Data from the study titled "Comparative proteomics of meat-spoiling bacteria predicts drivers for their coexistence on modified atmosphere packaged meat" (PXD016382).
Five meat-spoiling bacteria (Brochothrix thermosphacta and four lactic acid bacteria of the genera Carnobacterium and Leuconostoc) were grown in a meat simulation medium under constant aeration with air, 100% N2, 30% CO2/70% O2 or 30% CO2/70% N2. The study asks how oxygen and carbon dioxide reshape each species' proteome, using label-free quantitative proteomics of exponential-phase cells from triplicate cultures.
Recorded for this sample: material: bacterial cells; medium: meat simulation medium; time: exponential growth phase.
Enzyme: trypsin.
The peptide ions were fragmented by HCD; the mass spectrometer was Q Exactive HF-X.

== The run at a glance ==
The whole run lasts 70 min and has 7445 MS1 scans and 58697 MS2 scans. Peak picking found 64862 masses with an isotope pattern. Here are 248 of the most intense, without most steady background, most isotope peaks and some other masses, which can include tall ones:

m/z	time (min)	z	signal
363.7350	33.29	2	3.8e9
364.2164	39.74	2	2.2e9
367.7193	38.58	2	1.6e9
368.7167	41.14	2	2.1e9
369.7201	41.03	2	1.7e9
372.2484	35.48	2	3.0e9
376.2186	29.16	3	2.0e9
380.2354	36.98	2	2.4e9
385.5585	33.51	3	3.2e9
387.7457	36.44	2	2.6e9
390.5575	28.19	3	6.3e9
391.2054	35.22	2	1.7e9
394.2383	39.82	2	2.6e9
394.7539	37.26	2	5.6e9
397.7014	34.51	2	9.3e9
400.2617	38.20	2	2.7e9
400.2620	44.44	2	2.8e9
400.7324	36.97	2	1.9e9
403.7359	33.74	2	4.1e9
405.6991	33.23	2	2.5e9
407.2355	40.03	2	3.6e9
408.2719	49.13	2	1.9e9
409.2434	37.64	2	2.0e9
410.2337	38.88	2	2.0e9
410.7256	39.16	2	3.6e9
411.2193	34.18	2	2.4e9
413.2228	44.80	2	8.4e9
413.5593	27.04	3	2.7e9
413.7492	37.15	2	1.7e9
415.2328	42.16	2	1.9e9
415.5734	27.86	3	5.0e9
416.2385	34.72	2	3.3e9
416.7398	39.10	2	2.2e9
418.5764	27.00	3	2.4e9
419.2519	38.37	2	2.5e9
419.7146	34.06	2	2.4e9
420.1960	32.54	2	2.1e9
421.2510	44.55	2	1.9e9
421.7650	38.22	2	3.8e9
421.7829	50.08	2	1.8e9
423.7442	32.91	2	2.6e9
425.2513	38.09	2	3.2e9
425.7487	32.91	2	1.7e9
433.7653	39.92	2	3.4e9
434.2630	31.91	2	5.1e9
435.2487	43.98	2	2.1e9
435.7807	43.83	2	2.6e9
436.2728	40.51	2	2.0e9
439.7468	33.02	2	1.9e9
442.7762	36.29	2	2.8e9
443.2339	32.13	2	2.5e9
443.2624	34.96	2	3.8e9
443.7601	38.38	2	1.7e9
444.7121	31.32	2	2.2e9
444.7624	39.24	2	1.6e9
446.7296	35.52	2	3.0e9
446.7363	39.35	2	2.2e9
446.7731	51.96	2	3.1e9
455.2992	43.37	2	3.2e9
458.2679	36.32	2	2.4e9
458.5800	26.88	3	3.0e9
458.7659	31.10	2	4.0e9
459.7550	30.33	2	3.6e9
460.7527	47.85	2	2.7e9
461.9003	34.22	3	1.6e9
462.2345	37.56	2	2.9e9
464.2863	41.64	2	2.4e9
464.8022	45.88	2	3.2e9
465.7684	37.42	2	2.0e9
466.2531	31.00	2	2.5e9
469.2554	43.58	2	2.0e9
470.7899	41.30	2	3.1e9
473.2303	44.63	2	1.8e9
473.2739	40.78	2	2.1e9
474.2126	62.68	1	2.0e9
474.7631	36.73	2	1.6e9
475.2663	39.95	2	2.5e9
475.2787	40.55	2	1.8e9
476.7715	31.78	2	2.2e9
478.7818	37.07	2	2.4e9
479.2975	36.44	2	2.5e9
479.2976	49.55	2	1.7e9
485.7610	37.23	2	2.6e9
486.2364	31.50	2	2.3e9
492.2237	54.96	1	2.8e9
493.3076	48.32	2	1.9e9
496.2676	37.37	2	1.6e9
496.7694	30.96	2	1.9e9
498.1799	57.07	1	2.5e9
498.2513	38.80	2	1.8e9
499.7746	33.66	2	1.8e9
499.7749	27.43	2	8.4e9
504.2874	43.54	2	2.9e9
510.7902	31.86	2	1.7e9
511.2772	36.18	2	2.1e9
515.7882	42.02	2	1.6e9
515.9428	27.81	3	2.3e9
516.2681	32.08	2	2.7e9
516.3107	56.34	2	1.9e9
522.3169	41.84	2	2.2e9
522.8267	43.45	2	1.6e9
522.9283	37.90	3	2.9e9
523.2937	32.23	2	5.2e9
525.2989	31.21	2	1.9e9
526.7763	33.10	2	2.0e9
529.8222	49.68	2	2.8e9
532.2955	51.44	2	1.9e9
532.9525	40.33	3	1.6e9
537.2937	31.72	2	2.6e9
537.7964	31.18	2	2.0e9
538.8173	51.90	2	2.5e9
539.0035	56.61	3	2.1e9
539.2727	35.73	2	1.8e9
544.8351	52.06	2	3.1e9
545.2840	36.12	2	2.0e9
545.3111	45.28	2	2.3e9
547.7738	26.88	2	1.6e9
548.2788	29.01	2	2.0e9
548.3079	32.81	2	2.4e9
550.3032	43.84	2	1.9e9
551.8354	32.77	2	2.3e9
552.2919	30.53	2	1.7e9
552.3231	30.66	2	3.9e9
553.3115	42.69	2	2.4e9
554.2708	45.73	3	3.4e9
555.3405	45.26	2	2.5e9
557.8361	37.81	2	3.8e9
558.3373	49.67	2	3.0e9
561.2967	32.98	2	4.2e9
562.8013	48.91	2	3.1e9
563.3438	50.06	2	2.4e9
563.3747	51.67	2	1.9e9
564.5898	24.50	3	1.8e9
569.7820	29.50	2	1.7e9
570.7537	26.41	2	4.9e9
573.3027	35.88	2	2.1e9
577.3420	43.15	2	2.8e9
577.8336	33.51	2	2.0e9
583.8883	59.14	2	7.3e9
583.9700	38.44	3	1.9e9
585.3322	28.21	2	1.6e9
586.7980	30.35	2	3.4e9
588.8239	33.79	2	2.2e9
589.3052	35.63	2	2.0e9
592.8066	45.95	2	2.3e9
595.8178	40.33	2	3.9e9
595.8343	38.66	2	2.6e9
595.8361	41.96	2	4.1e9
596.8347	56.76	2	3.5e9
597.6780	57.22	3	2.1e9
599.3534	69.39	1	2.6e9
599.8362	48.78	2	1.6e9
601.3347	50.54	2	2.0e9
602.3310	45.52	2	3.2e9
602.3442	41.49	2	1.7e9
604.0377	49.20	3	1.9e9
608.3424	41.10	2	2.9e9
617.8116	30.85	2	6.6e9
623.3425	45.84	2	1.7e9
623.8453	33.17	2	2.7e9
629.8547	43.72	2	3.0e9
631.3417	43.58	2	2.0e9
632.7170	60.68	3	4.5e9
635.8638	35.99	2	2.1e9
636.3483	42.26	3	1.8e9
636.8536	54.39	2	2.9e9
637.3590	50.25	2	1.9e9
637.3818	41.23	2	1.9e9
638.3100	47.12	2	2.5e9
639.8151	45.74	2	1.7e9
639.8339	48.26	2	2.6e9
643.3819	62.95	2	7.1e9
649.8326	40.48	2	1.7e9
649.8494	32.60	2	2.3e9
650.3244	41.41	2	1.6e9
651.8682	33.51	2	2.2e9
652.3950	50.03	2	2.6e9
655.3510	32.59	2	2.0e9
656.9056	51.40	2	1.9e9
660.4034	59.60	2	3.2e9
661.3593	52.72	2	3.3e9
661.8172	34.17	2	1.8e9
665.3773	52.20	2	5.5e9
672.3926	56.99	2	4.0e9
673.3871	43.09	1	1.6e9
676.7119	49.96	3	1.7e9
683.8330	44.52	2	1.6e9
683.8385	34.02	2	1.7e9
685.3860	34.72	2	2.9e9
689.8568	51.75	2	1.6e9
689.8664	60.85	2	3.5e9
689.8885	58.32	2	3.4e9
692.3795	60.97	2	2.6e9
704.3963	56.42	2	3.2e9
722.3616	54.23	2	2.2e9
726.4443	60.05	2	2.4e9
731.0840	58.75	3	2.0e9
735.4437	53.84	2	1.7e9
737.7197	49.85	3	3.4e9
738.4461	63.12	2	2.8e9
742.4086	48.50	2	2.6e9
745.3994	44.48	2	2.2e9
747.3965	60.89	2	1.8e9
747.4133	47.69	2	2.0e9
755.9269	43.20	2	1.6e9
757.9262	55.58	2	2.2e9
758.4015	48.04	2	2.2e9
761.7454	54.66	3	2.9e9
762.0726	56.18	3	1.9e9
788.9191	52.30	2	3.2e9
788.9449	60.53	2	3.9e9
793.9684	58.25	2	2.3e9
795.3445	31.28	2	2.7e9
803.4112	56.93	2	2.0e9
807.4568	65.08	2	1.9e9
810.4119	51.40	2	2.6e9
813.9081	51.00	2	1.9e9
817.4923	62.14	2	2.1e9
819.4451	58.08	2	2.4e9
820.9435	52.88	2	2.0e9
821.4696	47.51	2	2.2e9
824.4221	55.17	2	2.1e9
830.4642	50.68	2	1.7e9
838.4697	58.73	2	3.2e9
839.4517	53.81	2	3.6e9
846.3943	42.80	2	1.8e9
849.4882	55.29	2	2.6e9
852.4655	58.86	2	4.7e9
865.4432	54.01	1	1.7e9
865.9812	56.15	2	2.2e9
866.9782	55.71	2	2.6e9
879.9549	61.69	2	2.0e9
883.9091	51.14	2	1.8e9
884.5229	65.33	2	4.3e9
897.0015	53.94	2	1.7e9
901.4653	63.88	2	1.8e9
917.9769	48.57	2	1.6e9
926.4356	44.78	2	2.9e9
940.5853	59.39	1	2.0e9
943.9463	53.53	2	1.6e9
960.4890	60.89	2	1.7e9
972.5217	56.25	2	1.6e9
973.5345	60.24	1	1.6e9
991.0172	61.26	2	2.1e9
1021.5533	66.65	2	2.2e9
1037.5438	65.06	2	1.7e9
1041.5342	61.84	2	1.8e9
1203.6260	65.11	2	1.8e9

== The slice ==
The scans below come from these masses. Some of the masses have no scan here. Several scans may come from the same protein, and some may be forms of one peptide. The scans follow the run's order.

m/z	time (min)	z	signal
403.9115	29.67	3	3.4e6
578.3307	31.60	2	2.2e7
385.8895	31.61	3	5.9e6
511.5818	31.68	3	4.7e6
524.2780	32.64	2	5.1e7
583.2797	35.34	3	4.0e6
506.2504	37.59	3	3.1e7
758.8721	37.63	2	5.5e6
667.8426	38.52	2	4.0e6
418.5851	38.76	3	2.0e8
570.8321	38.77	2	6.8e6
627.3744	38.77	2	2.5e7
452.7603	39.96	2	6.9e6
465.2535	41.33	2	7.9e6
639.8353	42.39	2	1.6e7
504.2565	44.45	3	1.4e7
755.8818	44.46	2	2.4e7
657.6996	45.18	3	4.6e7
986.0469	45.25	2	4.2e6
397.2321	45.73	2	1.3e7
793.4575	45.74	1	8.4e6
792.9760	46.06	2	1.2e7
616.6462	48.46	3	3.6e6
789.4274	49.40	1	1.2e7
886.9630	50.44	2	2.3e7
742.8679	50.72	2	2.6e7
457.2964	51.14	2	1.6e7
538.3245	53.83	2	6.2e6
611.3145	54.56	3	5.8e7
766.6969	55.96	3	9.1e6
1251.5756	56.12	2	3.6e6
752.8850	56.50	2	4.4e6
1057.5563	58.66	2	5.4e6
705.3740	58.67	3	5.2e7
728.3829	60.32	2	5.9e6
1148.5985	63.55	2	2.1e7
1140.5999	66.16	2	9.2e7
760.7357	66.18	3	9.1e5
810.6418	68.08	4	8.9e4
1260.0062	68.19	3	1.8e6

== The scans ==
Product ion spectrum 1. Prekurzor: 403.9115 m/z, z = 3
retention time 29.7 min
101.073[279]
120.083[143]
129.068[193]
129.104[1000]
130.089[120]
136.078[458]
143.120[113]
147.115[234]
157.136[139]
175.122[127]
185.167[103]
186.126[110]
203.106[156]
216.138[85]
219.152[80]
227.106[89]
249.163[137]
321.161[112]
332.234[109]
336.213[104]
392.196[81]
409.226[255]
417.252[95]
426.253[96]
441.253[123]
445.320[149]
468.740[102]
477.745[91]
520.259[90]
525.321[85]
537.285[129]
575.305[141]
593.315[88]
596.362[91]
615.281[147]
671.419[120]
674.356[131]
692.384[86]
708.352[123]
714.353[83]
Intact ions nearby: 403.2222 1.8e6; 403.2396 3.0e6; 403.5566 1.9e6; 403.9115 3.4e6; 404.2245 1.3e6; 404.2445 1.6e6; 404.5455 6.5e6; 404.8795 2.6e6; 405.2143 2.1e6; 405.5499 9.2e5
Ion assignments:
129.10  y_1-H2O
101.07  imm. Q
147.12  y_1
441.25  y_8++
130.09  y_1-NH3
596.36  y_5
216.14  b_2
525.32  y_4
Assignment: SKLN[+0.9840]GLAHQIK
Certainty: leaning
From: ATP synthase subunit delta (atpH, A0A1D2JXZ1), if the peptide is right

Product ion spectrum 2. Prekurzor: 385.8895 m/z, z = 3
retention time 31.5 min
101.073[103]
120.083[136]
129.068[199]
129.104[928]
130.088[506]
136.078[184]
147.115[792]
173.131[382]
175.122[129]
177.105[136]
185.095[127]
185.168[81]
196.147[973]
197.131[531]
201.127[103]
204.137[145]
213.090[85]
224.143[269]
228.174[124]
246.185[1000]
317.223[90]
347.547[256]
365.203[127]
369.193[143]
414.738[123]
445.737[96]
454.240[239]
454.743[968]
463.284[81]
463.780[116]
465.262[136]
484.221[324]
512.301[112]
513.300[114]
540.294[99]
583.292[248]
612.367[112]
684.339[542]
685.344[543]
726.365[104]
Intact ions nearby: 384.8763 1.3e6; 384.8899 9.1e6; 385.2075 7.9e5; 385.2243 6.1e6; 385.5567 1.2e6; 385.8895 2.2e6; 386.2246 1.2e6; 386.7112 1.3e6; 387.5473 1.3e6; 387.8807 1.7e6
Ion assignments:
147.12  y_1
130.09  y_1-NH3
204.14  y_2
185.10  a_2
512.30  y_9-NH3++
317.22  y_3
213.09  b_2
463.28  y_8-H2O++
Assignment: DPQKLEQLGK
Certainty: fairly confident
From: Gfo/Idh/MocA family oxidoreductase (CNY62_00460, A0A1D2KSX1)

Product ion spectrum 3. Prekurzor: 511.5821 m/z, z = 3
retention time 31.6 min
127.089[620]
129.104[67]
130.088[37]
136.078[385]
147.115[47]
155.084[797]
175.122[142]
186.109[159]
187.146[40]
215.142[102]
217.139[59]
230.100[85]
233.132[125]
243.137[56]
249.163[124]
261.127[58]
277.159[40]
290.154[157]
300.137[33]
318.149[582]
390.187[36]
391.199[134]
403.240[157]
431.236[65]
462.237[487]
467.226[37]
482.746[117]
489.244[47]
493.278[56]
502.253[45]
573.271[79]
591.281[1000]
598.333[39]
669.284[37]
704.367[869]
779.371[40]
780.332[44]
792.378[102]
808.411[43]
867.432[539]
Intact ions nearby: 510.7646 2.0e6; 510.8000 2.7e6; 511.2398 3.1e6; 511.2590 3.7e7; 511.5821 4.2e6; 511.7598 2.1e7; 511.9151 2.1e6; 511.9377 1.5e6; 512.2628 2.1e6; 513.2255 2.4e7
Ion assignments:
147.12  y_1
130.09  y_1-NH3
467.23  b_4
Assignment: LSHEIC[+57.0215]EQM[+15.9949]LEK
Certainty: tentative
From: Gfo/Idh/MocA family oxidoreductase (CNY62_00460, A0A1D2KSX1), if the peptide is right

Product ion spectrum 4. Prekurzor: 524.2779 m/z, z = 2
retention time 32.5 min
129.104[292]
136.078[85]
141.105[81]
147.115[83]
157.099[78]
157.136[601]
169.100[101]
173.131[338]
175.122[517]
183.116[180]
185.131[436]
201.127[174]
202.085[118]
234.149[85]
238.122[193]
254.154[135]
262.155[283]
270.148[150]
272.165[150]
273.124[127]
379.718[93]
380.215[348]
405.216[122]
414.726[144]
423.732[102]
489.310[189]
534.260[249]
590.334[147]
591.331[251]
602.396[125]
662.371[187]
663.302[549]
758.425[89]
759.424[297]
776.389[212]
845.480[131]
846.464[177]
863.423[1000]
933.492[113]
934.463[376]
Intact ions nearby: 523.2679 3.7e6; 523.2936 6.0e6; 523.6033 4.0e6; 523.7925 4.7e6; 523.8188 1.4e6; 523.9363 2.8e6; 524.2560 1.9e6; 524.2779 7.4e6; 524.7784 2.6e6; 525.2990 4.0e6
Ion assignments:
863.42  y_7
157.14  a_2
663.30  y_5
175.12  y_1
185.13  b_2
934.46  y_8
173.13  int. SL-CO
534.26  y_4
776.39  y_6
183.12  int. SL-H2O
201.13  int. SL
272.17  b_3
254.15  b_3-H2O
405.22  y_3
Assignment: LASLEETER
Certainty: confident
From: tRNA threonylcarbamoyladenosine biosynthesis protein TsaE (tsaE, A0A1D2K4Q0)

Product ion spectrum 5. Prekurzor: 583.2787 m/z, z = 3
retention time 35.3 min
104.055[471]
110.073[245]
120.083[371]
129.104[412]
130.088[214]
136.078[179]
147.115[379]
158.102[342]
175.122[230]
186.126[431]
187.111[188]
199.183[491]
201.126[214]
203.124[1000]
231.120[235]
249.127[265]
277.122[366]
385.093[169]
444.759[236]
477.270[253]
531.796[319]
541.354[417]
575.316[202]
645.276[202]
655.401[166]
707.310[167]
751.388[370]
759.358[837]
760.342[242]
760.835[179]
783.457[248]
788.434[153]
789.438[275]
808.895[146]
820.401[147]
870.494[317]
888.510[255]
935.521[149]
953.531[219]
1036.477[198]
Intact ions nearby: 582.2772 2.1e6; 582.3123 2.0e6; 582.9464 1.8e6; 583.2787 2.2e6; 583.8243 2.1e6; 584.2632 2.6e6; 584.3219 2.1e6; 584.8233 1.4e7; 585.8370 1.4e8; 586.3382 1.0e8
Ion assignments:
203.12  a_2
759.36  y_13++
104.06  imm. M
147.12  y_1
120.08  imm. F
789.44  y_6-H2O
231.12  b_2
130.09  y_1-NH3
136.08  imm. Y
707.31  y_12-NH3++
808.90  y_14++
Assignment: MVSSGDNYSREEFVK
Certainty: tentative
From: TetR/AcrR family transcriptional regulator (CNY62_04885, A0A1D2KM50), if the peptide is right

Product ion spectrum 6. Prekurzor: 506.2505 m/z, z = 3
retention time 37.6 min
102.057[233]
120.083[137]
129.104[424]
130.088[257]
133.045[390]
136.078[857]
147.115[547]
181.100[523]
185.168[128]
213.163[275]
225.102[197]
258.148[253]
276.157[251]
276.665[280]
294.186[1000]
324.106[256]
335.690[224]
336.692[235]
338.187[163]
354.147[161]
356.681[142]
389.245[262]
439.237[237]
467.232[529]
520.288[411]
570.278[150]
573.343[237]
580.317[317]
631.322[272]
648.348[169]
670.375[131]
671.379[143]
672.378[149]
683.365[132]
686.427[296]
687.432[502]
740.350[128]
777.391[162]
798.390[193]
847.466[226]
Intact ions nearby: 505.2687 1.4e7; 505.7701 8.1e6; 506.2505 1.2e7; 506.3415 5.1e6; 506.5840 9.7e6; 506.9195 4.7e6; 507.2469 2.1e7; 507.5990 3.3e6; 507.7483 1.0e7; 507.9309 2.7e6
Ion assignments:
147.12  y_1
467.23  b_4
129.10  y_1-H2O
520.29  y_4
133.05  imm. C(cam)
580.32  b_5
631.32  y_5-NH3
389.25  y_3
130.09  y_1-NH3
258.15  y_2-H2O
276.16  y_2
102.06  imm. E
648.35  y_5
338.19  b_3
777.39  y_6
354.15  int. SHE
740.35  b_6
Assignment: LSHEIC[+57.0215]EQMLEK
Certainty: confident
From: Gfo/Idh/MocA family oxidoreductase (CNY62_00460, A0A1D2KSX1)
Looks chimeric with: NTDLMTYR (2+, m/z 507.25): y_3 439.24, y_4 570.28, y_5 683.37, y_6 798.39

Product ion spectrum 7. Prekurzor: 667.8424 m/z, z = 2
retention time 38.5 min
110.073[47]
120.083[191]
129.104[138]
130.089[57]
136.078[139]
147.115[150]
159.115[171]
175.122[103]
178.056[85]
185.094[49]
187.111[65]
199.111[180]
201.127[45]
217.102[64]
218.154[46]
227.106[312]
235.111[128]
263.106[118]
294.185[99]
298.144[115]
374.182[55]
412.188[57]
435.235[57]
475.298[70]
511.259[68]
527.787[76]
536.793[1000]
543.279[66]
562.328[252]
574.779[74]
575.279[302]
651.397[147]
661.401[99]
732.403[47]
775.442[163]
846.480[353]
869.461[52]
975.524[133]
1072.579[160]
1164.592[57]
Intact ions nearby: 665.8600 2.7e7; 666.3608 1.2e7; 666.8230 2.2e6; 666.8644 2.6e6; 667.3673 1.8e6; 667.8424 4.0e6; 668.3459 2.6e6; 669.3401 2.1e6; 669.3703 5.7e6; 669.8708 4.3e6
Ion assignments:
536.79  y_11++
846.48  y_9
227.11  int. PE
562.33  y_6
120.08  imm. F
199.11  int. PE-CO
159.12  int. VS-CO
775.44  y_8
1072.58  y_11
147.12  y_1
129.10  y_1-H2O
975.52  y_10
235.11  a_2
263.11  b_2
298.14  int. PEA
661.40  y_7
527.79  y_11-H2O++
475.30  y_5
511.26  int. PEANV
187.11  int. VS
412.19  int. PEAN
130.09  y_1-NH3
201.13  int. TV
Assignment: FDPEANVSGATVK
Certainty: confident
From: DUF3828 domain-containing protein (CNY62_08060, A0A1D2LEN1)

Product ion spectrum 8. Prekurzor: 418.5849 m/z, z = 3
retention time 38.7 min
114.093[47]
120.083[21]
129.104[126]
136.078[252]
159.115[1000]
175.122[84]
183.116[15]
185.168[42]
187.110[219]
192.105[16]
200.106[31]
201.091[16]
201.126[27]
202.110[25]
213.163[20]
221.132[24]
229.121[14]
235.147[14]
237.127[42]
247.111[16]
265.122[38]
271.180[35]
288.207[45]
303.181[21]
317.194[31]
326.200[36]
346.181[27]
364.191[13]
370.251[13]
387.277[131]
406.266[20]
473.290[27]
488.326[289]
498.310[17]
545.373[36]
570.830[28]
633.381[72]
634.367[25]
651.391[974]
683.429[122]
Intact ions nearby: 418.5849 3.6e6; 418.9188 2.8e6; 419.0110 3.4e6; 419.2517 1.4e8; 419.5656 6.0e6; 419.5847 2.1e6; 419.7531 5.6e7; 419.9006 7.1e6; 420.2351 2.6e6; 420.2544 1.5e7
Ion assignments:
683.43  y_7
175.12  y_1
570.83  y_11++
473.29  y_5
201.13  a_2
303.18  y_3
406.27  y_8++
229.12  b_2
Assignment: LDDVKPIGLGAR
Certainty: fairly confident
From: Aminomethyltransferase (gcvT, A0A2X0S375)

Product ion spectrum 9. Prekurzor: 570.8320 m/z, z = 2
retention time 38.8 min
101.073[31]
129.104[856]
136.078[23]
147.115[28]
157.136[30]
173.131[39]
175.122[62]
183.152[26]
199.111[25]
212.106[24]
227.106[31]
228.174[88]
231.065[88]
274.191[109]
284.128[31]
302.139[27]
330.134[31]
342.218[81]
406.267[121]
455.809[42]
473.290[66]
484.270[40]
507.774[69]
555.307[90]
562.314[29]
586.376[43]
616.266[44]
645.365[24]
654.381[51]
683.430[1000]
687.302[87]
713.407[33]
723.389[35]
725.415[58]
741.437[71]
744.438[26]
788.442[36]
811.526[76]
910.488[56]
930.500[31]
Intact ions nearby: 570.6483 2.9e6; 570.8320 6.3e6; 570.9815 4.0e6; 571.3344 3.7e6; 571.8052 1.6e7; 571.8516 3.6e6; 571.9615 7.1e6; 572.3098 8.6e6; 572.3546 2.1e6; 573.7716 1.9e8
Compared with scan 8, the neutral mass is about 113.08 Da lighter. The two peak together, so the shorter may have broken off the longer in the ion source. Recurring here: that scan's y_1, y_5, y_7 and y_8++.
Ion assignments:
683.43  y_7
406.27  y_8++
228.17  int. VK
231.07  b_2
342.22  y_7++
811.53  y_8
473.29  y_5
175.12  y_1
586.38  y_6
330.13  b_3
562.31  p-NH3++
302.14  a_3
Assignment: DDVKPIGLGAR
Certainty: confident
From: Aminomethyltransferase (gcvT, A0A2X0S375)

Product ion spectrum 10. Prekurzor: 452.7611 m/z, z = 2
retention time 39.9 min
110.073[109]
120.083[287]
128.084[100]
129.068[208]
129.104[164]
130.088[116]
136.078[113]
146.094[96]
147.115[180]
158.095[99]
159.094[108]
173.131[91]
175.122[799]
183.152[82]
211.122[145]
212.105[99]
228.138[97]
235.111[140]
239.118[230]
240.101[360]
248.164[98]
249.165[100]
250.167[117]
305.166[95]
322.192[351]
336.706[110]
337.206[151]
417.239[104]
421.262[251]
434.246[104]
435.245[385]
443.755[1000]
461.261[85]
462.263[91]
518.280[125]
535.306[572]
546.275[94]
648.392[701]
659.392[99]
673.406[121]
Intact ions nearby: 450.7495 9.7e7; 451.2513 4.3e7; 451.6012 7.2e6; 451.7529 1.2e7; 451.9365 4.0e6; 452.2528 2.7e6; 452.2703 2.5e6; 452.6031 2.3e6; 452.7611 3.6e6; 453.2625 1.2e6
Ion assignments:
443.76  p-H2O++
175.12  y_1
648.39  y_5
535.31  y_4
240.10  b_2-NH3
322.19  y_2
120.08  imm. F
421.26  y_3
239.12  b_2-H2O
518.28  y_4-NH3
158.10  y_1-NH3
228.14  int. LN
305.17  y_2-NH3
Assignment: QQLNVFR
Certainty: confident
From: Tryptophan synthase beta chain (trpB, A0A1D2K6U1)

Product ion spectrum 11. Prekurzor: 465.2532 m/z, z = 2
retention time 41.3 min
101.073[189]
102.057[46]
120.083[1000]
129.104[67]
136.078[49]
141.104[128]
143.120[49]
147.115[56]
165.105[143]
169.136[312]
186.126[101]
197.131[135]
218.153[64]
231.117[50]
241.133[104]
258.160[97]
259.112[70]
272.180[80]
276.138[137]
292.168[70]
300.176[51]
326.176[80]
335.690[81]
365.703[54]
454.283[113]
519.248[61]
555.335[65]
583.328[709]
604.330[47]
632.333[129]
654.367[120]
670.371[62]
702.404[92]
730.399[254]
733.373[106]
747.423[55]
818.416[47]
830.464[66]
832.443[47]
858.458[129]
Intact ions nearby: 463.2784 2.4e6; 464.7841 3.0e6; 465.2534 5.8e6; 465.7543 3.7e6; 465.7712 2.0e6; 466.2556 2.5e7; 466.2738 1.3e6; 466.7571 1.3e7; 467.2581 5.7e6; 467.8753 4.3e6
Ion assignments:
169.14  a_2
101.07  imm. Q
197.13  b_2
326.18  b_3
129.10  y_1-H2O
147.12  y_1
102.06  imm. E
Assignment: VPETIQDK
Certainty: doubtful
From: ATP-dependent Clp protease ATP-binding subunit ClpL (clpL, A0A1Z5AZ74, Carnobacterium maltaromaticum), if the peptide is right

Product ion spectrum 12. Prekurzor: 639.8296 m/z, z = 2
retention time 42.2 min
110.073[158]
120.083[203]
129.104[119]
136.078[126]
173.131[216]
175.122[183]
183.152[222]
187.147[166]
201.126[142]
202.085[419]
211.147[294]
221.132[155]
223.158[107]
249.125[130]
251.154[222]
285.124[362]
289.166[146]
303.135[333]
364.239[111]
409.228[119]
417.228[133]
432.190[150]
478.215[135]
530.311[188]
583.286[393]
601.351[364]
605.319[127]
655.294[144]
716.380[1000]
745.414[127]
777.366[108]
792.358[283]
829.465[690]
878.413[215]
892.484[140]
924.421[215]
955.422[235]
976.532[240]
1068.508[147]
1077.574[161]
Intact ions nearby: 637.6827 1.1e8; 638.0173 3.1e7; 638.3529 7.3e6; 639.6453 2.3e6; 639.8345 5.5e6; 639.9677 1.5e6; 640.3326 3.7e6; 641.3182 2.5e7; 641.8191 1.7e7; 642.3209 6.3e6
Ion assignments:
583.29  y_9++
211.15  b_2
792.36  y_6
955.42  y_7
183.15  a_2
175.12  y_1
110.07  imm. H
1068.51  y_8
655.29  y_5
478.22  y_7++
136.08  imm. Y
409.23  y_3
Assignment: LPLYHMDAYR
Certainty: confident
From: tRNA threonylcarbamoyladenosine biosynthesis protein TsaE (tsaE, A0A1D2K4Q0)

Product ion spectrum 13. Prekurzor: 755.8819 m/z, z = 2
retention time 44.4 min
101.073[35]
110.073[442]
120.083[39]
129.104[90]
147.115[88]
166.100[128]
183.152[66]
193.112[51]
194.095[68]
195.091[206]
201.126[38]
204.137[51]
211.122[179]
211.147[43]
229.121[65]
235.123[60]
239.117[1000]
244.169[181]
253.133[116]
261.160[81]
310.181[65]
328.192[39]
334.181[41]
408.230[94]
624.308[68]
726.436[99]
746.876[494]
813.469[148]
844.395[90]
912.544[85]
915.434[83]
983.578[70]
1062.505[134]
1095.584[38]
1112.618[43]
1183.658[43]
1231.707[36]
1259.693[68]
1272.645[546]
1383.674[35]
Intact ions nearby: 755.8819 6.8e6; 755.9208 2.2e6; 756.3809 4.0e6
Ion assignments:
239.12  b_2
1272.65  y_12
746.88  p-H2O++
110.07  imm. H
211.12  a_2
1062.51  y_10
408.23  y_4
844.40  y_8
129.10  y_1-H2O
147.12  y_1
915.43  y_9
261.16  y_3
624.31  y_6
183.15  int. PI-CO
204.14  y_2
211.15  int. PI
120.08  imm. F
Assignment: HTPIFAGYSEFGGK
Certainty: confident
From: Aminomethyltransferase (gcvT, A0A2X0S375)

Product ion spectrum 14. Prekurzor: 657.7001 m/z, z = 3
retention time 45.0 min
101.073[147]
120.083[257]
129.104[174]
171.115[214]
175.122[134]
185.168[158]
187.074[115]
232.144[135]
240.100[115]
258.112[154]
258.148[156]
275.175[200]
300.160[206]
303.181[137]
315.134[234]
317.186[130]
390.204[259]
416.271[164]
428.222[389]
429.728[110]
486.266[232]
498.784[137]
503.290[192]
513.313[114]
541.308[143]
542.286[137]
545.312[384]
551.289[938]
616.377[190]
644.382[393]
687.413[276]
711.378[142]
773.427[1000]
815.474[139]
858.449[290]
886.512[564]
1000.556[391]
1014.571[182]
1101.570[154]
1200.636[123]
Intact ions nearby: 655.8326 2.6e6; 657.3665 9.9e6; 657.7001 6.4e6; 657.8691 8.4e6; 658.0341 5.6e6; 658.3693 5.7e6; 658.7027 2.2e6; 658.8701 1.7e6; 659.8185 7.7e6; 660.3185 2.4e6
Ion assignments:
1000.56  y_9
858.45  b_7
687.41  y_6
390.20  y_3
120.08  imm. F
486.27  b_8++
275.18  y_2
503.29  y_4
616.38  y_5
129.10  y_1-H2O
258.15  y_2-NH3
101.07  imm. Q
711.38  b_6
815.47  y_7
429.73  b_7++
Assignment: LDKEPQFIGQQALIDQK
Certainty: confident
From: Aminomethyltransferase (gcvT, A0A2X0S375)
Looks chimeric with: LGEQIEVEIQR (2+, m/z 657.37): b_2 171.12, y_1 175.12, b_3 300.16, y_2 303.18, y_3 416.27, b_4 428.22, b_5 541.31, y_4 545.31, y_5 644.38, y_6 773.43, y_7 886.51, y_8 1014.57, y_10 1200.64

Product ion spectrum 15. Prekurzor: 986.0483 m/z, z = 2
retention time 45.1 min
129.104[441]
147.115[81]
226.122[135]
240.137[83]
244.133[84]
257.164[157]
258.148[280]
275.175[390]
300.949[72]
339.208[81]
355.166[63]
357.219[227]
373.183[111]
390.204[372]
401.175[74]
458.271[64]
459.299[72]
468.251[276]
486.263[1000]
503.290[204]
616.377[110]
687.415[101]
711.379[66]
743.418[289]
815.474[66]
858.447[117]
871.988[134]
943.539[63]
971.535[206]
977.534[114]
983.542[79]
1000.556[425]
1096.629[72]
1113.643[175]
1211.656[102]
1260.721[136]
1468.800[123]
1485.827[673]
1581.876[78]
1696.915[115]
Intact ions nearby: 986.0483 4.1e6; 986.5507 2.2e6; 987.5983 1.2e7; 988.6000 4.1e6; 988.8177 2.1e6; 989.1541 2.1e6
The same neutral mass as scan 14, in a different charge state and at about the same time. Shared peaks include scan 14's b_7, y_2, y_3, y_4, y_5, y_6, y_7 and y_9.
Ion assignments:
486.26  b_4
1485.83  y_13
129.10  y_1-H2O
1000.56  y_9
275.18  y_2
390.20  y_3
743.42  y_13++
258.15  y_2-NH3
468.25  b_4-H2O
357.22  b_3
971.54  b_8
503.29  y_4
1113.64  y_10
257.16  y_2-H2O
1260.72  y_11
226.12  int. PQ
871.99  y_15++
1468.80  b_13
858.45  b_7
1696.92  b_15
977.53  p-NH3++
616.38  y_5
687.42  y_6
244.13  int. DK
339.21  b_3-H2O
147.12  y_1
1581.88  b_14
815.47  y_7
711.38  b_6
458.27  a_4
943.54  y_8
355.17  int. EPQ
Assignment: LDKEPQFIGQQALIDQK
Certainty: confident
From: Aminomethyltransferase (gcvT, A0A2X0S375)

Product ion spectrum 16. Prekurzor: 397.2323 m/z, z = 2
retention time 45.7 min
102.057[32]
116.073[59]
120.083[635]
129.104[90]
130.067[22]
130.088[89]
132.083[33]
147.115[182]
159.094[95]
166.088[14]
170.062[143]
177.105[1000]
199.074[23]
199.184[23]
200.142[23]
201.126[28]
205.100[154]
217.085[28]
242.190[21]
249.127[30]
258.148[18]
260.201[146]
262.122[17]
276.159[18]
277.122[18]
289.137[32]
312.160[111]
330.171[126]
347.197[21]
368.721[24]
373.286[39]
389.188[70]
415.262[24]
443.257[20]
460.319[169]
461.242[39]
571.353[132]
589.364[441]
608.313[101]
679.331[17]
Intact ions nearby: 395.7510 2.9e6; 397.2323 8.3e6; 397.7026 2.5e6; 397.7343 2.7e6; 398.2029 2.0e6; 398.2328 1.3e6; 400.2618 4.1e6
Ion assignments:
177.11  a_2
120.08  imm. F
589.36  y_5
147.12  y_1
460.32  y_4
205.10  b_2
260.20  y_2
571.35  y_5-H2O
330.17  int. ESL
312.16  int. ESL-H2O
129.10  y_1-H2O
130.09  y_1-NH3
373.29  y_3
102.06  imm. E
249.13  int. FE-CO
201.13  int. SL
217.09  int. ES
368.72  y_6++
199.07  int. ES-H2O
242.19  y_2-H2O
443.26  int. ESLI
277.12  int. FE
Assignment: GFESLIK
Certainty: fairly confident
From: Gfo/Idh/MocA family oxidoreductase (CNY62_00460, A0A1D2KSX1)

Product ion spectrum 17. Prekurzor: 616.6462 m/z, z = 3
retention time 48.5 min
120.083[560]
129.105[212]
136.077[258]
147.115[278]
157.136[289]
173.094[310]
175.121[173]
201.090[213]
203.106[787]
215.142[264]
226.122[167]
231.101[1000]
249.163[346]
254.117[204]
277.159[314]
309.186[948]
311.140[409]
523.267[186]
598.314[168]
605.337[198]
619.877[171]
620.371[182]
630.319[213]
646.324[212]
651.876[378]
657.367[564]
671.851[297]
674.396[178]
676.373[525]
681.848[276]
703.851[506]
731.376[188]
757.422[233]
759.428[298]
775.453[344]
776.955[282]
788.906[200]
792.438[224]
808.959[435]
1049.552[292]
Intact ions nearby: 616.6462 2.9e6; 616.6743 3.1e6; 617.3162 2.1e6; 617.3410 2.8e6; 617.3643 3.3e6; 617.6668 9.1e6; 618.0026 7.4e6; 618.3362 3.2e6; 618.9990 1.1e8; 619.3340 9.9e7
Ion assignments:
309.19  y_5++
657.37  y_6-NH3
120.08  imm. F
703.85  y_12++
311.14  b_4-H2O
173.09  a_2
671.85  y_12-CH4SO++
201.09  b_2
630.32  y_11++
254.12  b_3-H2O
788.91  y_14++
523.27  y_9++
674.40  y_6
175.12  y_1
598.31  y_11-CH4SO++
Assignment: EAAGLFDVSHM[+15.9949]GEITVR
Certainty: fairly confident
From: Aminomethyltransferase (gcvT, A0A2X0S375)

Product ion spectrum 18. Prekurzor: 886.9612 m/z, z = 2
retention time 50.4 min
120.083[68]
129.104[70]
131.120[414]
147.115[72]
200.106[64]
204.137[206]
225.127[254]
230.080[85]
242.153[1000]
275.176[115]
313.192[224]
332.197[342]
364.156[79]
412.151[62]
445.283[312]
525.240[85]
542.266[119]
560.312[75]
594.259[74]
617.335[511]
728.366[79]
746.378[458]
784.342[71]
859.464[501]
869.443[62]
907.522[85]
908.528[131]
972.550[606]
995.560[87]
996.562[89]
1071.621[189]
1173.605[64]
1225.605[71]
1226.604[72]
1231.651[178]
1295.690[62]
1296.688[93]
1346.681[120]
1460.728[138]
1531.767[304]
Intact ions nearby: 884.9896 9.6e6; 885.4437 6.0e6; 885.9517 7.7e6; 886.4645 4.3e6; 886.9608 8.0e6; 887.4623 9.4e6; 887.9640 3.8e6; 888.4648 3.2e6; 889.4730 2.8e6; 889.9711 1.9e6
Ion assignments:
242.15  b_2
972.55  y_10
617.34  y_7
859.46  y_9
746.38  y_8
332.20  y_4
445.28  y_5
1531.77  y_15
225.13  b_2-NH3
313.19  b_3
204.14  y_2
1071.62  y_11
1231.65  y_12
1460.73  y_14
1346.68  y_13
542.27  b_5
275.18  y_3
230.08  int. ND
525.24  b_5-NH3
728.37  y_8-H2O
560.31  y_6
147.12  y_1
784.34  b_7-NH3
129.10  y_1-H2O
200.11  int. QA
Assignment: LQANDC[+57.0215]VLLEGDLGAGK
Certainty: confident
From: tRNA threonylcarbamoyladenosine biosynthesis protein TsaE (tsaE, A0A1D2K4Q0)

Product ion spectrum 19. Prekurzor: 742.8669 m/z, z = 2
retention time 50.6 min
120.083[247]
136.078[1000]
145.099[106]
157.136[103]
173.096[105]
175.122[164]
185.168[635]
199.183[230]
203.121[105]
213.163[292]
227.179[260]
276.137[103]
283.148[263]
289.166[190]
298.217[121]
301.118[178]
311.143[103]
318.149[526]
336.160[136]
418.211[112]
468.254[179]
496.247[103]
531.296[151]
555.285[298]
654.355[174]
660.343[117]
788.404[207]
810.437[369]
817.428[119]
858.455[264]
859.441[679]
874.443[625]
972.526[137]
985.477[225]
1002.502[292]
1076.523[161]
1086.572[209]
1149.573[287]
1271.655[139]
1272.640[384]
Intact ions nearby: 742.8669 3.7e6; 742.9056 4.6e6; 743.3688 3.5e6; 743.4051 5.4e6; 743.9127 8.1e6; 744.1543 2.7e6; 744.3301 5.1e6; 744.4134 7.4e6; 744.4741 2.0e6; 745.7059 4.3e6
Ion assignments:
136.08  imm. Y
874.44  y_8
318.15  b_3-H2O
555.29  y_5
1002.50  y_9
1149.57  y_10
283.15  int. YF-CO
120.08  imm. F
985.48  y_9-NH3
468.25  y_4
654.36  y_6
336.16  b_3
817.43  y_7
145.10  a_2
173.10  b_2
311.14  int. YF
276.14  int. FQ
Assignment: ATYFQGYVSSFSK
Certainty: confident
From: Phage major tail protein, TP901-1 family (BTBSAS_20276, A0A1D2KIC1)
Looks chimeric with: LVGENIAQQLENR (2+, m/z 742.41): y_1 175.12, b_2 213.16, y_2 289.17, y_3 418.21, y_4 531.30, y_7 858.46, y_11 1271.66

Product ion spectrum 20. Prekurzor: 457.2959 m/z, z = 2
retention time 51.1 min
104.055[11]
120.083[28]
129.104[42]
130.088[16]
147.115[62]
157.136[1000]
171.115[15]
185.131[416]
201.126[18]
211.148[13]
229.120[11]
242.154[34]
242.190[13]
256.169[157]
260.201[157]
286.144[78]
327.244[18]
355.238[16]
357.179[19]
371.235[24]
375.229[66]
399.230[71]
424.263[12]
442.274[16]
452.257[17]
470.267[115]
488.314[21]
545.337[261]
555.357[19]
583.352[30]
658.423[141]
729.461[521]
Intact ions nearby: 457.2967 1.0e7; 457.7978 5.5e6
Ion assignments:
157.14  a_2
729.46  y_7
185.13  b_2
545.34  y_5
260.20  y_2
256.17  b_3
658.42  y_6
286.14  int. GLD
399.23  int. IGLD
375.23  y_3
147.12  y_1
129.10  y_1-H2O
242.15  int. AIG
488.31  y_4
201.13  int. LD-CO
130.09  y_1-NH3
355.24  int. IAIG
171.12  int. IG
242.19  y_2-H2O
229.12  int. LD
Assignment: AIAIGLDIK
Certainty: confident
From: tRNA threonylcarbamoyladenosine biosynthesis protein TsaE (tsaE, A0A1D2K4Q0)

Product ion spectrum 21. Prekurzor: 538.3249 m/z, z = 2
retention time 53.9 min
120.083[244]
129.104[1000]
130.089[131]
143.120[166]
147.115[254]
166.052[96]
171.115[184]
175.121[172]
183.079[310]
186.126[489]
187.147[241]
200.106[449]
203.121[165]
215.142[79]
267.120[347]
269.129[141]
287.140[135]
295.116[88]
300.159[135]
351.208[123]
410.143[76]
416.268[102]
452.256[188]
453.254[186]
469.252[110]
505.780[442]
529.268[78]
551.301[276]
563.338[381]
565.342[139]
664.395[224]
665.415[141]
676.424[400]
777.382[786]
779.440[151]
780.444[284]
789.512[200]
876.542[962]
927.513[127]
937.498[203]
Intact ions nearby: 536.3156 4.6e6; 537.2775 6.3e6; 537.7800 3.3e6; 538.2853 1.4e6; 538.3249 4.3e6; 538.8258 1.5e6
Ion assignments:
876.54  y_7
200.11  b_2
676.42  y_5
563.34  y_4
183.08  b_2-NH3
120.08  imm. F
789.51  y_6
175.12  y_1
269.13  b_3-H2O
287.14  b_3
416.27  y_3
Assignment: AQSLLFQLR
Certainty: confident
From: DUF3828 domain-containing protein (CNY62_08060, A0A1D2LEN1)
Looks chimeric with: M[+15.9949]FDVLTGFK (2+, m/z 537.28): y_1 147.12, b_2 295.12, y_3 351.21, b_3 410.14, y_4 452.26, y_5 565.34, y_7 779.44

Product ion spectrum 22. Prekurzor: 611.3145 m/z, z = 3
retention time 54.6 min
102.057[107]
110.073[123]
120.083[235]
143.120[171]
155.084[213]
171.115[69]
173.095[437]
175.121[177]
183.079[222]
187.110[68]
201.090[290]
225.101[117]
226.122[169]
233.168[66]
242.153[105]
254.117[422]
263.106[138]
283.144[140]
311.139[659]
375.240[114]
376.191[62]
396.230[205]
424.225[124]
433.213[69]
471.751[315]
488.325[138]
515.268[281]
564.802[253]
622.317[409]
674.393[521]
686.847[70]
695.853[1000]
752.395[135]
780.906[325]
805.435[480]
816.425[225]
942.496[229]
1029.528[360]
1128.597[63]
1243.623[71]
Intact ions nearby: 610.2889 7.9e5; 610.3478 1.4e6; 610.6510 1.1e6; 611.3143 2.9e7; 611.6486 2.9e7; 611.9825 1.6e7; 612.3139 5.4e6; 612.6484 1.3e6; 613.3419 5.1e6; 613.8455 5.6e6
Compared with scan 17, the neutral mass is about 16.00 Da lighter. Shared peaks include scan 17's b_2, y_1 and y_6. Shifted by that mass, divided by the ion's charge: that scan's y_9++ to 515.27, y_11++ to 622.32, y_12++ to 695.85, y_14++ to 780.91.
Ion assignments:
695.85  y_12++
311.14  b_4-H2O
674.39  y_6
805.44  y_7
173.10  a_2
254.12  b_3-H2O
622.32  y_11++
1029.53  y_9
780.91  y_14++
471.75  y_8++
201.09  b_2
515.27  y_9++
564.80  y_10++
120.08  imm. F
942.50  y_8
816.43  y_15++
183.08  b_2-H2O
175.12  y_1
143.12  int. GL-CO
488.33  y_4
263.11  int. FD
752.40  y_13++
424.23  b_5-H2O
110.07  imm. H
225.10  int. SH
375.24  y_3
102.06  a_1
242.15  int. AGL
1243.62  y_11
686.85  y_12-H2O++
171.12  int. GL
433.21  int. GLFD
187.11  int. VS
1128.60  y_10
376.19  int. LFD
Assignment: EAAGLFDVSHMGEITVR
Certainty: confident
From: Aminomethyltransferase (gcvT, A0A2X0S375)

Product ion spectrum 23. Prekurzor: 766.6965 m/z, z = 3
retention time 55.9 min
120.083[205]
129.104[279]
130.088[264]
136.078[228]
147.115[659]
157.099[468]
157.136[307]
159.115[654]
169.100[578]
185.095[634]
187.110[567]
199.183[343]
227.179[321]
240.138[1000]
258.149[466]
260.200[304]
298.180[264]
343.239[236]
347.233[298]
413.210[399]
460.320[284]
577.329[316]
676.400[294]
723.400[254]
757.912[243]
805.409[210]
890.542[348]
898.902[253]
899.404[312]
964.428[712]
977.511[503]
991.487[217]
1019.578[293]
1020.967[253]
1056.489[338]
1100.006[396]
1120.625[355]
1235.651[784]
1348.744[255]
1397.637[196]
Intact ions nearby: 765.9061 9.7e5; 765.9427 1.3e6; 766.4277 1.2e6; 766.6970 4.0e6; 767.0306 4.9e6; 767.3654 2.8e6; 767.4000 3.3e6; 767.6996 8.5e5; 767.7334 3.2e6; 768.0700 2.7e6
Ion assignments:
240.14  b_3-H2O
964.43  y_15++
147.12  y_1
159.12  a_2
169.10  b_2-H2O
187.11  b_2
258.15  b_3
1100.01  y_18++
1056.49  y_17++
899.40  y_14++ isotope
260.20  y_2
347.23  y_3
460.32  y_4
129.10  y_1-H2O
130.09  y_1-NH3
1020.97  y_16++
898.90  y_14++
136.08  imm. Y
991.49  y_8
805.41  y_7
120.08  imm. F
1397.64  y_11
Assignment: VSAIMFDHYQDWDDDLSIK
Certainty: confident
From: TetR/AcrR family transcriptional regulator (CNY62_04885, A0A1D2KM50)

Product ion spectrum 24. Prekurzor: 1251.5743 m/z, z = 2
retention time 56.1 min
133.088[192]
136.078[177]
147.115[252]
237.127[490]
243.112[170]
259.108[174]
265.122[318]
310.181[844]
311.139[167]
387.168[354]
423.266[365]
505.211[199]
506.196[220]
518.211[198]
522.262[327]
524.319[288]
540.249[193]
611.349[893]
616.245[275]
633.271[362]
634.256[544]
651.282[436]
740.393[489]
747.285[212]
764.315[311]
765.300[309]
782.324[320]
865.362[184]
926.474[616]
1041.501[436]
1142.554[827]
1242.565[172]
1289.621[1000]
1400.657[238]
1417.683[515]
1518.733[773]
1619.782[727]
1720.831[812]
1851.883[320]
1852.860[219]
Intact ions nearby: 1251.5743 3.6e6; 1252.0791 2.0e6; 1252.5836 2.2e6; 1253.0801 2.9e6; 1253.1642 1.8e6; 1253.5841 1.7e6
Ion assignments:
1289.62  y_10
611.35  y_5
310.18  y_2
1142.55  y_9
1720.83  y_14
1518.73  y_12
1619.78  y_13
926.47  y_7
634.26  b_6-NH3
1417.68  y_11
237.13  a_2
740.39  y_6
651.28  b_6
1041.50  y_8
423.27  y_3
633.27  b_6-H2O
387.17  int. SGNQ
1851.88  y_15
782.32  b_7
265.12  b_2
764.32  b_7-H2O
765.30  b_7-NH3
524.32  y_4
147.12  y_1
1400.66  y_11-NH3
506.20  b_5-NH3
505.21  b_5-H2O
865.36  b_8-H2O
136.08  imm. Y
259.11  int. SGN
1242.57  p-H2O++
243.11  int. NQ
Assignment: TYSGNQMTTTQFTDWESTLYK
Certainty: confident
From: Gfo/Idh/MocA family oxidoreductase (CNY62_00460, A0A1D2KSX1)

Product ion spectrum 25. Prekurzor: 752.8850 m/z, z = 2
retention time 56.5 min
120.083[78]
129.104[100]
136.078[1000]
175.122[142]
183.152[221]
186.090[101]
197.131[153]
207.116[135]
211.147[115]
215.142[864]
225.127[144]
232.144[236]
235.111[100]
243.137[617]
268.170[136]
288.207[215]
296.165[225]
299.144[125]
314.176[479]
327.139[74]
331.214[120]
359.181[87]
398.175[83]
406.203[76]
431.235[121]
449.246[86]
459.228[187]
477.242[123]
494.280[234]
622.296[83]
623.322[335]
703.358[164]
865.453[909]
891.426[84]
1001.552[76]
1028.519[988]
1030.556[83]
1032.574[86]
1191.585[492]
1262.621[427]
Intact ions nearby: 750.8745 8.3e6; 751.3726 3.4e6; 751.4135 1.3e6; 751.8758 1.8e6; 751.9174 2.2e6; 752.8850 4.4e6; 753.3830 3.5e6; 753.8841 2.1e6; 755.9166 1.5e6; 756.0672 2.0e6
Ion assignments:
136.08  imm. Y
1028.52  y_8
865.45  y_7
215.14  a_2
243.14  b_2
1191.59  y_9
314.18  b_3
1262.62  y_10
623.32  y_5
232.14  y_2
494.28  y_4
296.17  b_3-H2O
459.23  b_4-H2O
225.13  b_2-H2O
175.12  y_1
207.12  int. AY-CO
299.14  int. YY-CO
477.24  b_4
331.21  y_3
235.11  int. AY
449.25  a_4
398.18  int. AYY
622.30  b_5-H2O
406.20  int. YLE
327.14  int. YY
Assignment: ELAYYLEEYVGR
Certainty: fairly confident
From: Tryptophan synthase beta chain (trpB, A0A1D2K6U1)

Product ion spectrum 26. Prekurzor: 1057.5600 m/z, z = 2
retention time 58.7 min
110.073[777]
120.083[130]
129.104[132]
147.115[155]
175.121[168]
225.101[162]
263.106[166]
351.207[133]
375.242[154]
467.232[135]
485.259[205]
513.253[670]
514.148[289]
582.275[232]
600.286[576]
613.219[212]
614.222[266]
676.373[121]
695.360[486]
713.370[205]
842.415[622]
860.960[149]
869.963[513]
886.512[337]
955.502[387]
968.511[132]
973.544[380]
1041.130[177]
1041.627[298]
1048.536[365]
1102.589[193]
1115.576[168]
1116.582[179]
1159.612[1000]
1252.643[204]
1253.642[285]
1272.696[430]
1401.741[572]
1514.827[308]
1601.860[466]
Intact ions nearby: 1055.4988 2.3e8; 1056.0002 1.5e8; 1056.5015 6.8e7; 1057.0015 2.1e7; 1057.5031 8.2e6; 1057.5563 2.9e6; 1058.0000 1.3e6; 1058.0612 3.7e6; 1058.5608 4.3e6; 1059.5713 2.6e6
Ion assignments:
1159.61  y_11
110.07  imm. H
513.25  b_4
842.42  b_7
600.29  b_5
1401.74  y_13
869.96  y_16++
695.36  b_6-H2O
1601.86  y_15
1272.70  y_12
955.50  b_8
973.54  y_9
886.51  y_8
1514.83  y_14
582.28  b_5-H2O
713.37  b_6
485.26  a_4
1102.59  y_10
175.12  y_1
263.11  b_2
225.10  int. HS
375.24  y_3
860.96  y_16-H2O++
467.23  int. HSIE
120.08  imm. F
676.37  y_6
Assignment: DFIHSIEIGESPLTAESIR
Certainty: confident
From: Gfo/Idh/MocA family oxidoreductase (CNY62_00460, A0A1D2KSX1)

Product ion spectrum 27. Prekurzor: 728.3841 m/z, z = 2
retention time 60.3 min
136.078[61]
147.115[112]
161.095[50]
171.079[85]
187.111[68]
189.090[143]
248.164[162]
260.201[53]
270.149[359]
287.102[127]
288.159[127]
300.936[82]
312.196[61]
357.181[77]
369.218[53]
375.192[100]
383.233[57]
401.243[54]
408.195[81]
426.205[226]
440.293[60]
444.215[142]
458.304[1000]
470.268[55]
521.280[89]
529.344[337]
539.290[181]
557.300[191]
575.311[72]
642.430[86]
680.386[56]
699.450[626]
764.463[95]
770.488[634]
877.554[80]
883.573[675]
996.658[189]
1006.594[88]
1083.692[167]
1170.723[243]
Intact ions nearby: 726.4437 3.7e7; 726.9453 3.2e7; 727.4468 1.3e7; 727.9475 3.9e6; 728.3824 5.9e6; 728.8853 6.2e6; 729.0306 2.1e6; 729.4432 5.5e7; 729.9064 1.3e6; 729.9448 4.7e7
Ion assignments:
287.10  b_3
147.12  y_1
764.46  y_6
1006.59  y_8
877.55  y_7
136.08  imm. Y
260.20  y_2
Assignment: N[+0.9840]GNYELYEVLIK
Certainty: tentative
Runners-up: NGN[+0.9840]YELYEVLIK [doubtful]
From: TetR/AcrR family transcriptional regulator (CNY62_04885, A0A1D2KM50)

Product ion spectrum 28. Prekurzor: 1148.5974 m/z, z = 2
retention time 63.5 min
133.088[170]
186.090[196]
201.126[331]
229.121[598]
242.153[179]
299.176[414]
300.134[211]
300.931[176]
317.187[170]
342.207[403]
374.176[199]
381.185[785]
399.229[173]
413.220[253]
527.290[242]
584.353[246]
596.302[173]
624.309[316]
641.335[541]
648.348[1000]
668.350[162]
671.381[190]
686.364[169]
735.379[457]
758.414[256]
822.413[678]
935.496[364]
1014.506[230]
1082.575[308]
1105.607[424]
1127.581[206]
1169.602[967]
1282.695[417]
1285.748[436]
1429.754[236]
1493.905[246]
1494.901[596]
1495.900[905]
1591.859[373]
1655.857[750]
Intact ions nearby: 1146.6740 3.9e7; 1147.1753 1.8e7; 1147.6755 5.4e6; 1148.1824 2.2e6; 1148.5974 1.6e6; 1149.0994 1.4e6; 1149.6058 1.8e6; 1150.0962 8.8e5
Ion assignments:
648.35  y_6
1169.60  y_11
381.19  y_3
1655.86  y_15
822.41  y_8
229.12  b_2
641.34  b_6
735.38  y_7
1105.61  y_11-CH4SO
1282.70  y_12
299.18  int. LGQ
342.21  b_3
1591.86  y_15-CH4SO
935.50  y_9
201.13  a_2
624.31  b_6-NH3
1082.58  y_10
758.41  y_8-CH4SO
413.22  int. LGQN
527.29  b_5
1429.75  y_13
1014.51  b_9
300.13  int. GQN
1127.58  b_10
374.18  int. PEF
186.09  int. GQ
671.38  y_7-CH4SO
399.23  b_4
317.19  y_3-CH4SO
Assignment: DILGQNPEFISFLSSPAVSM[+15.9949]K
Certainty: confident
From: ATP synthase subunit delta (atpH, A0A1D2JXZ1)

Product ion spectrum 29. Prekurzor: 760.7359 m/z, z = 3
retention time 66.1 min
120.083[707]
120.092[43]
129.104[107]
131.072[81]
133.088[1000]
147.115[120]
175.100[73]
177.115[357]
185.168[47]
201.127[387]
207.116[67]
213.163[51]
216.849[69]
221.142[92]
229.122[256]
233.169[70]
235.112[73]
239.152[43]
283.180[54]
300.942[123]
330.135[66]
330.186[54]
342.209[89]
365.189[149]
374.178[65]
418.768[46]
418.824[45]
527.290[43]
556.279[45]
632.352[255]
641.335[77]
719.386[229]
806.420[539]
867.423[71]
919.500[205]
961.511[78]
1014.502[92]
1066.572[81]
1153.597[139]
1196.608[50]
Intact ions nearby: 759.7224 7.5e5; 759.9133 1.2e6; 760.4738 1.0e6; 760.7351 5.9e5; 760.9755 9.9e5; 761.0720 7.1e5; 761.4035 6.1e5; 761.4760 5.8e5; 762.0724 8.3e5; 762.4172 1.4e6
Compared with scan 28, this peptide measures about 15.99 Da lighter. The peaks in common include that scan's b_2, b_3, b_5, b_6 and b_9. Shifted by that mass: that scan's y_3 to 365.19, y_6 to 632.35, y_7 to 719.39, y_8 to 806.42, y_9 to 919.50.
Ion assignments:
120.08  imm. F
806.42  y_8
201.13  a_2
229.12  b_2
632.35  y_6
719.39  y_7
919.50  y_9
365.19  y_3
1153.60  y_11
147.12  y_1
129.10  y_1-H2O
1014.50  b_9
342.21  b_3
1066.57  y_10
641.34  b_6
235.11  int. SF
207.12  int. SF-CO
374.18  int. PEF
1196.61  b_11-H2O
527.29  b_5
Assignment: DILGQNPEFISFLSSPAVSMK
Certainty: confident
From: ATP synthase subunit delta (atpH, A0A1D2JXZ1)

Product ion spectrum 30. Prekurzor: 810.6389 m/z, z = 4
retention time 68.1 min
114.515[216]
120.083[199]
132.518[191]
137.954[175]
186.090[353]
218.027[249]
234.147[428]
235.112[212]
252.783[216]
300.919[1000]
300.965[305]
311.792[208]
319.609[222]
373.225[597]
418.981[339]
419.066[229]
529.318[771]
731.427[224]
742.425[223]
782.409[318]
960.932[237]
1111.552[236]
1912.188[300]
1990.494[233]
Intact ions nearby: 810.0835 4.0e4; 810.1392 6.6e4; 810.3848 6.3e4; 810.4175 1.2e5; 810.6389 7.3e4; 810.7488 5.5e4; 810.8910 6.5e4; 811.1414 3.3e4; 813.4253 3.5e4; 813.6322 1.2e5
Ion assignments: -
Assignment: unknown

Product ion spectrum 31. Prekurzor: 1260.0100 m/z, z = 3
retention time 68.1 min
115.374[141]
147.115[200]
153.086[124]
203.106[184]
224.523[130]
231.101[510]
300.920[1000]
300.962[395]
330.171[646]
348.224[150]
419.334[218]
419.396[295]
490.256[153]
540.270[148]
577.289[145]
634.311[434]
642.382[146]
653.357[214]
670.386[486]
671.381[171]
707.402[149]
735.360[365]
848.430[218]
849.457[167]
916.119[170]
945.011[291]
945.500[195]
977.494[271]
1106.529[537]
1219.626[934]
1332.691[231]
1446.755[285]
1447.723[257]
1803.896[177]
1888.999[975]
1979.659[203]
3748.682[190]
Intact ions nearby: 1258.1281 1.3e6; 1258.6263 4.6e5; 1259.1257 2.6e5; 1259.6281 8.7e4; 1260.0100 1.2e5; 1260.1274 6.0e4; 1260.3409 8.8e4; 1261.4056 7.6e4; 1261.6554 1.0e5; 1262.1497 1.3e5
Ion assignments: -
Assignment: unidentified

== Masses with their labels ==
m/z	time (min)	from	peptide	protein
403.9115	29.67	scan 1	SKLN[+0.9840]GLAHQIK (uncertain)	atpH, if the peptide is right
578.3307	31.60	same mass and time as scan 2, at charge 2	DPQKLEQLGK	Gfo/Idh/MocA family oxidoreductase (A0A1D2KSX1)
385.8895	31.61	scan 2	DPQKLEQLGK	Gfo/Idh/MocA family oxidoreductase (A0A1D2KSX1)
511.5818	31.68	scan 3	LSHEIC[+57.0215]EQM[+15.9949]LEK (uncertain)	Gfo/Idh/MocA family oxidoreductase (A0A1D2KSX1), if the peptide is right
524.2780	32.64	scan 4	LASLEETER	tsaE
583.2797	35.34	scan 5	MVSSGDNYSREEFVK (uncertain)	TetR/AcrR family transcriptional regulator (A0A1D2KM50), if the peptide is right
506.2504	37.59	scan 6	LSHEIC[+57.0215]EQMLEK	Gfo/Idh/MocA family oxidoreductase (A0A1D2KSX1)
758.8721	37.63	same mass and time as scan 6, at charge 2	LSHEIC[+57.0215]EQMLEK	Gfo/Idh/MocA family oxidoreductase (A0A1D2KSX1)
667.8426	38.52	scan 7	FDPEANVSGATVK	DUF3828 domain-containing protein (A0A1D2LEN1)
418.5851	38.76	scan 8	LDDVKPIGLGAR	gcvT
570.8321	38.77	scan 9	DDVKPIGLGAR	gcvT
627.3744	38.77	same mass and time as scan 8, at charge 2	LDDVKPIGLGAR	gcvT
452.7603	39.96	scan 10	QQLNVFR	trpB
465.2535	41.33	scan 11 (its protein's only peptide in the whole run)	VPETIQDK (only a guess)	clpL, if the peptide is right (rests on one peptide)
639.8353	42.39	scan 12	LPLYHMDAYR	tsaE
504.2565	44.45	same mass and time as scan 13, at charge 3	HTPIFAGYSEFGGK	gcvT
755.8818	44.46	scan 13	HTPIFAGYSEFGGK	gcvT
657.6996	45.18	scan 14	LDKEPQFIGQQALIDQK	gcvT
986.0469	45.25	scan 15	LDKEPQFIGQQALIDQK	gcvT
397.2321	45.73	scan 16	GFESLIK	Gfo/Idh/MocA family oxidoreductase (A0A1D2KSX1)
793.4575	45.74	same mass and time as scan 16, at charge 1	GFESLIK	Gfo/Idh/MocA family oxidoreductase (A0A1D2KSX1)
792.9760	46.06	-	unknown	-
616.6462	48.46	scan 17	EAAGLFDVSHM[+15.9949]GEITVR	gcvT
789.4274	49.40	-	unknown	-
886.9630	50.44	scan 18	LQANDC[+57.0215]VLLEGDLGAGK	tsaE
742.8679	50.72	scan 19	ATYFQGYVSSFSK	Phage major tail protein, TP901-1 family (A0A1D2KIC1)
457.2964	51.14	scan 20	AIAIGLDIK	tsaE
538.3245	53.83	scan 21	AQSLLFQLR	DUF3828 domain-containing protein (A0A1D2LEN1)
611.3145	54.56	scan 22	EAAGLFDVSHMGEITVR	gcvT
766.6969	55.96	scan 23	VSAIMFDHYQDWDDDLSIK	TetR/AcrR family transcriptional regulator (A0A1D2KM50)
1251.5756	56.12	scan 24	TYSGNQMTTTQFTDWESTLYK	Gfo/Idh/MocA family oxidoreductase (A0A1D2KSX1)
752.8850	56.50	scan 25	ELAYYLEEYVGR	trpB
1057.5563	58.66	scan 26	DFIHSIEIGESPLTAESIR	Gfo/Idh/MocA family oxidoreductase (A0A1D2KSX1)
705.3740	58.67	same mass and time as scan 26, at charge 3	DFIHSIEIGESPLTAESIR	Gfo/Idh/MocA family oxidoreductase (A0A1D2KSX1)
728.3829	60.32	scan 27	N[+0.9840]GNYELYEVLIK (site uncertain)	TetR/AcrR family transcriptional regulator (A0A1D2KM50)
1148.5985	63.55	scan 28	DILGQNPEFISFLSSPAVSM[+15.9949]K	atpH
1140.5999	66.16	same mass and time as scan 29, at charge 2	DILGQNPEFISFLSSPAVSMK	atpH
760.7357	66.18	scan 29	DILGQNPEFISFLSSPAVSMK	atpH
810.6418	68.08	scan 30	unknown	-
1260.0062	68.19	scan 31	unknown	-

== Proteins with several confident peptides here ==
- Scans 2, 6, 16, 24 and 26: 5 peptides of Gfo/Idh/MocA family oxidoreductase (CNY62_00460, A0A1D2KSX1). These scans cover residues 36-45, 240-260 and 262-299 of its 303 residues. Scan 3 may belong here too.
- Scans 4, 12, 18 and 20: 4 peptides of tRNA threonylcarbamoyladenosine biosynthesis protein TsaE (tsaE, A0A1D2K4Q0). These scans cover residues 6-14, 23-39, 45-53 and 71-80 of its 151 residues.
- Scans 7 and 21: 2 peptides of DUF3828 domain-containing protein (CNY62_08060, A0A1D2LEN1). These scans cover residues 126-147 of its 163 residues.
- Scans 8, 9, 13, 14, 15, 17 and 22: 5 peptides of Aminomethyltransferase (gcvT, A0A2X0S375). These scans cover residues 6-19, 44-60, 217-228 and 261-277 of its 363 residues.
- Scans 10 and 25: 2 peptides of Tryptophan synthase beta chain (trpB, A0A1D2K6U1). These scans cover residues 47-58 and 146-152 of its 399 residues.
- Scans 23 and 27: 2 peptides of TetR/AcrR family transcriptional regulator (CNY62_04885, A0A1D2KM50). These scans cover residues 103-114 and 116-134 of its 180 residues. Scan 5 may belong here too.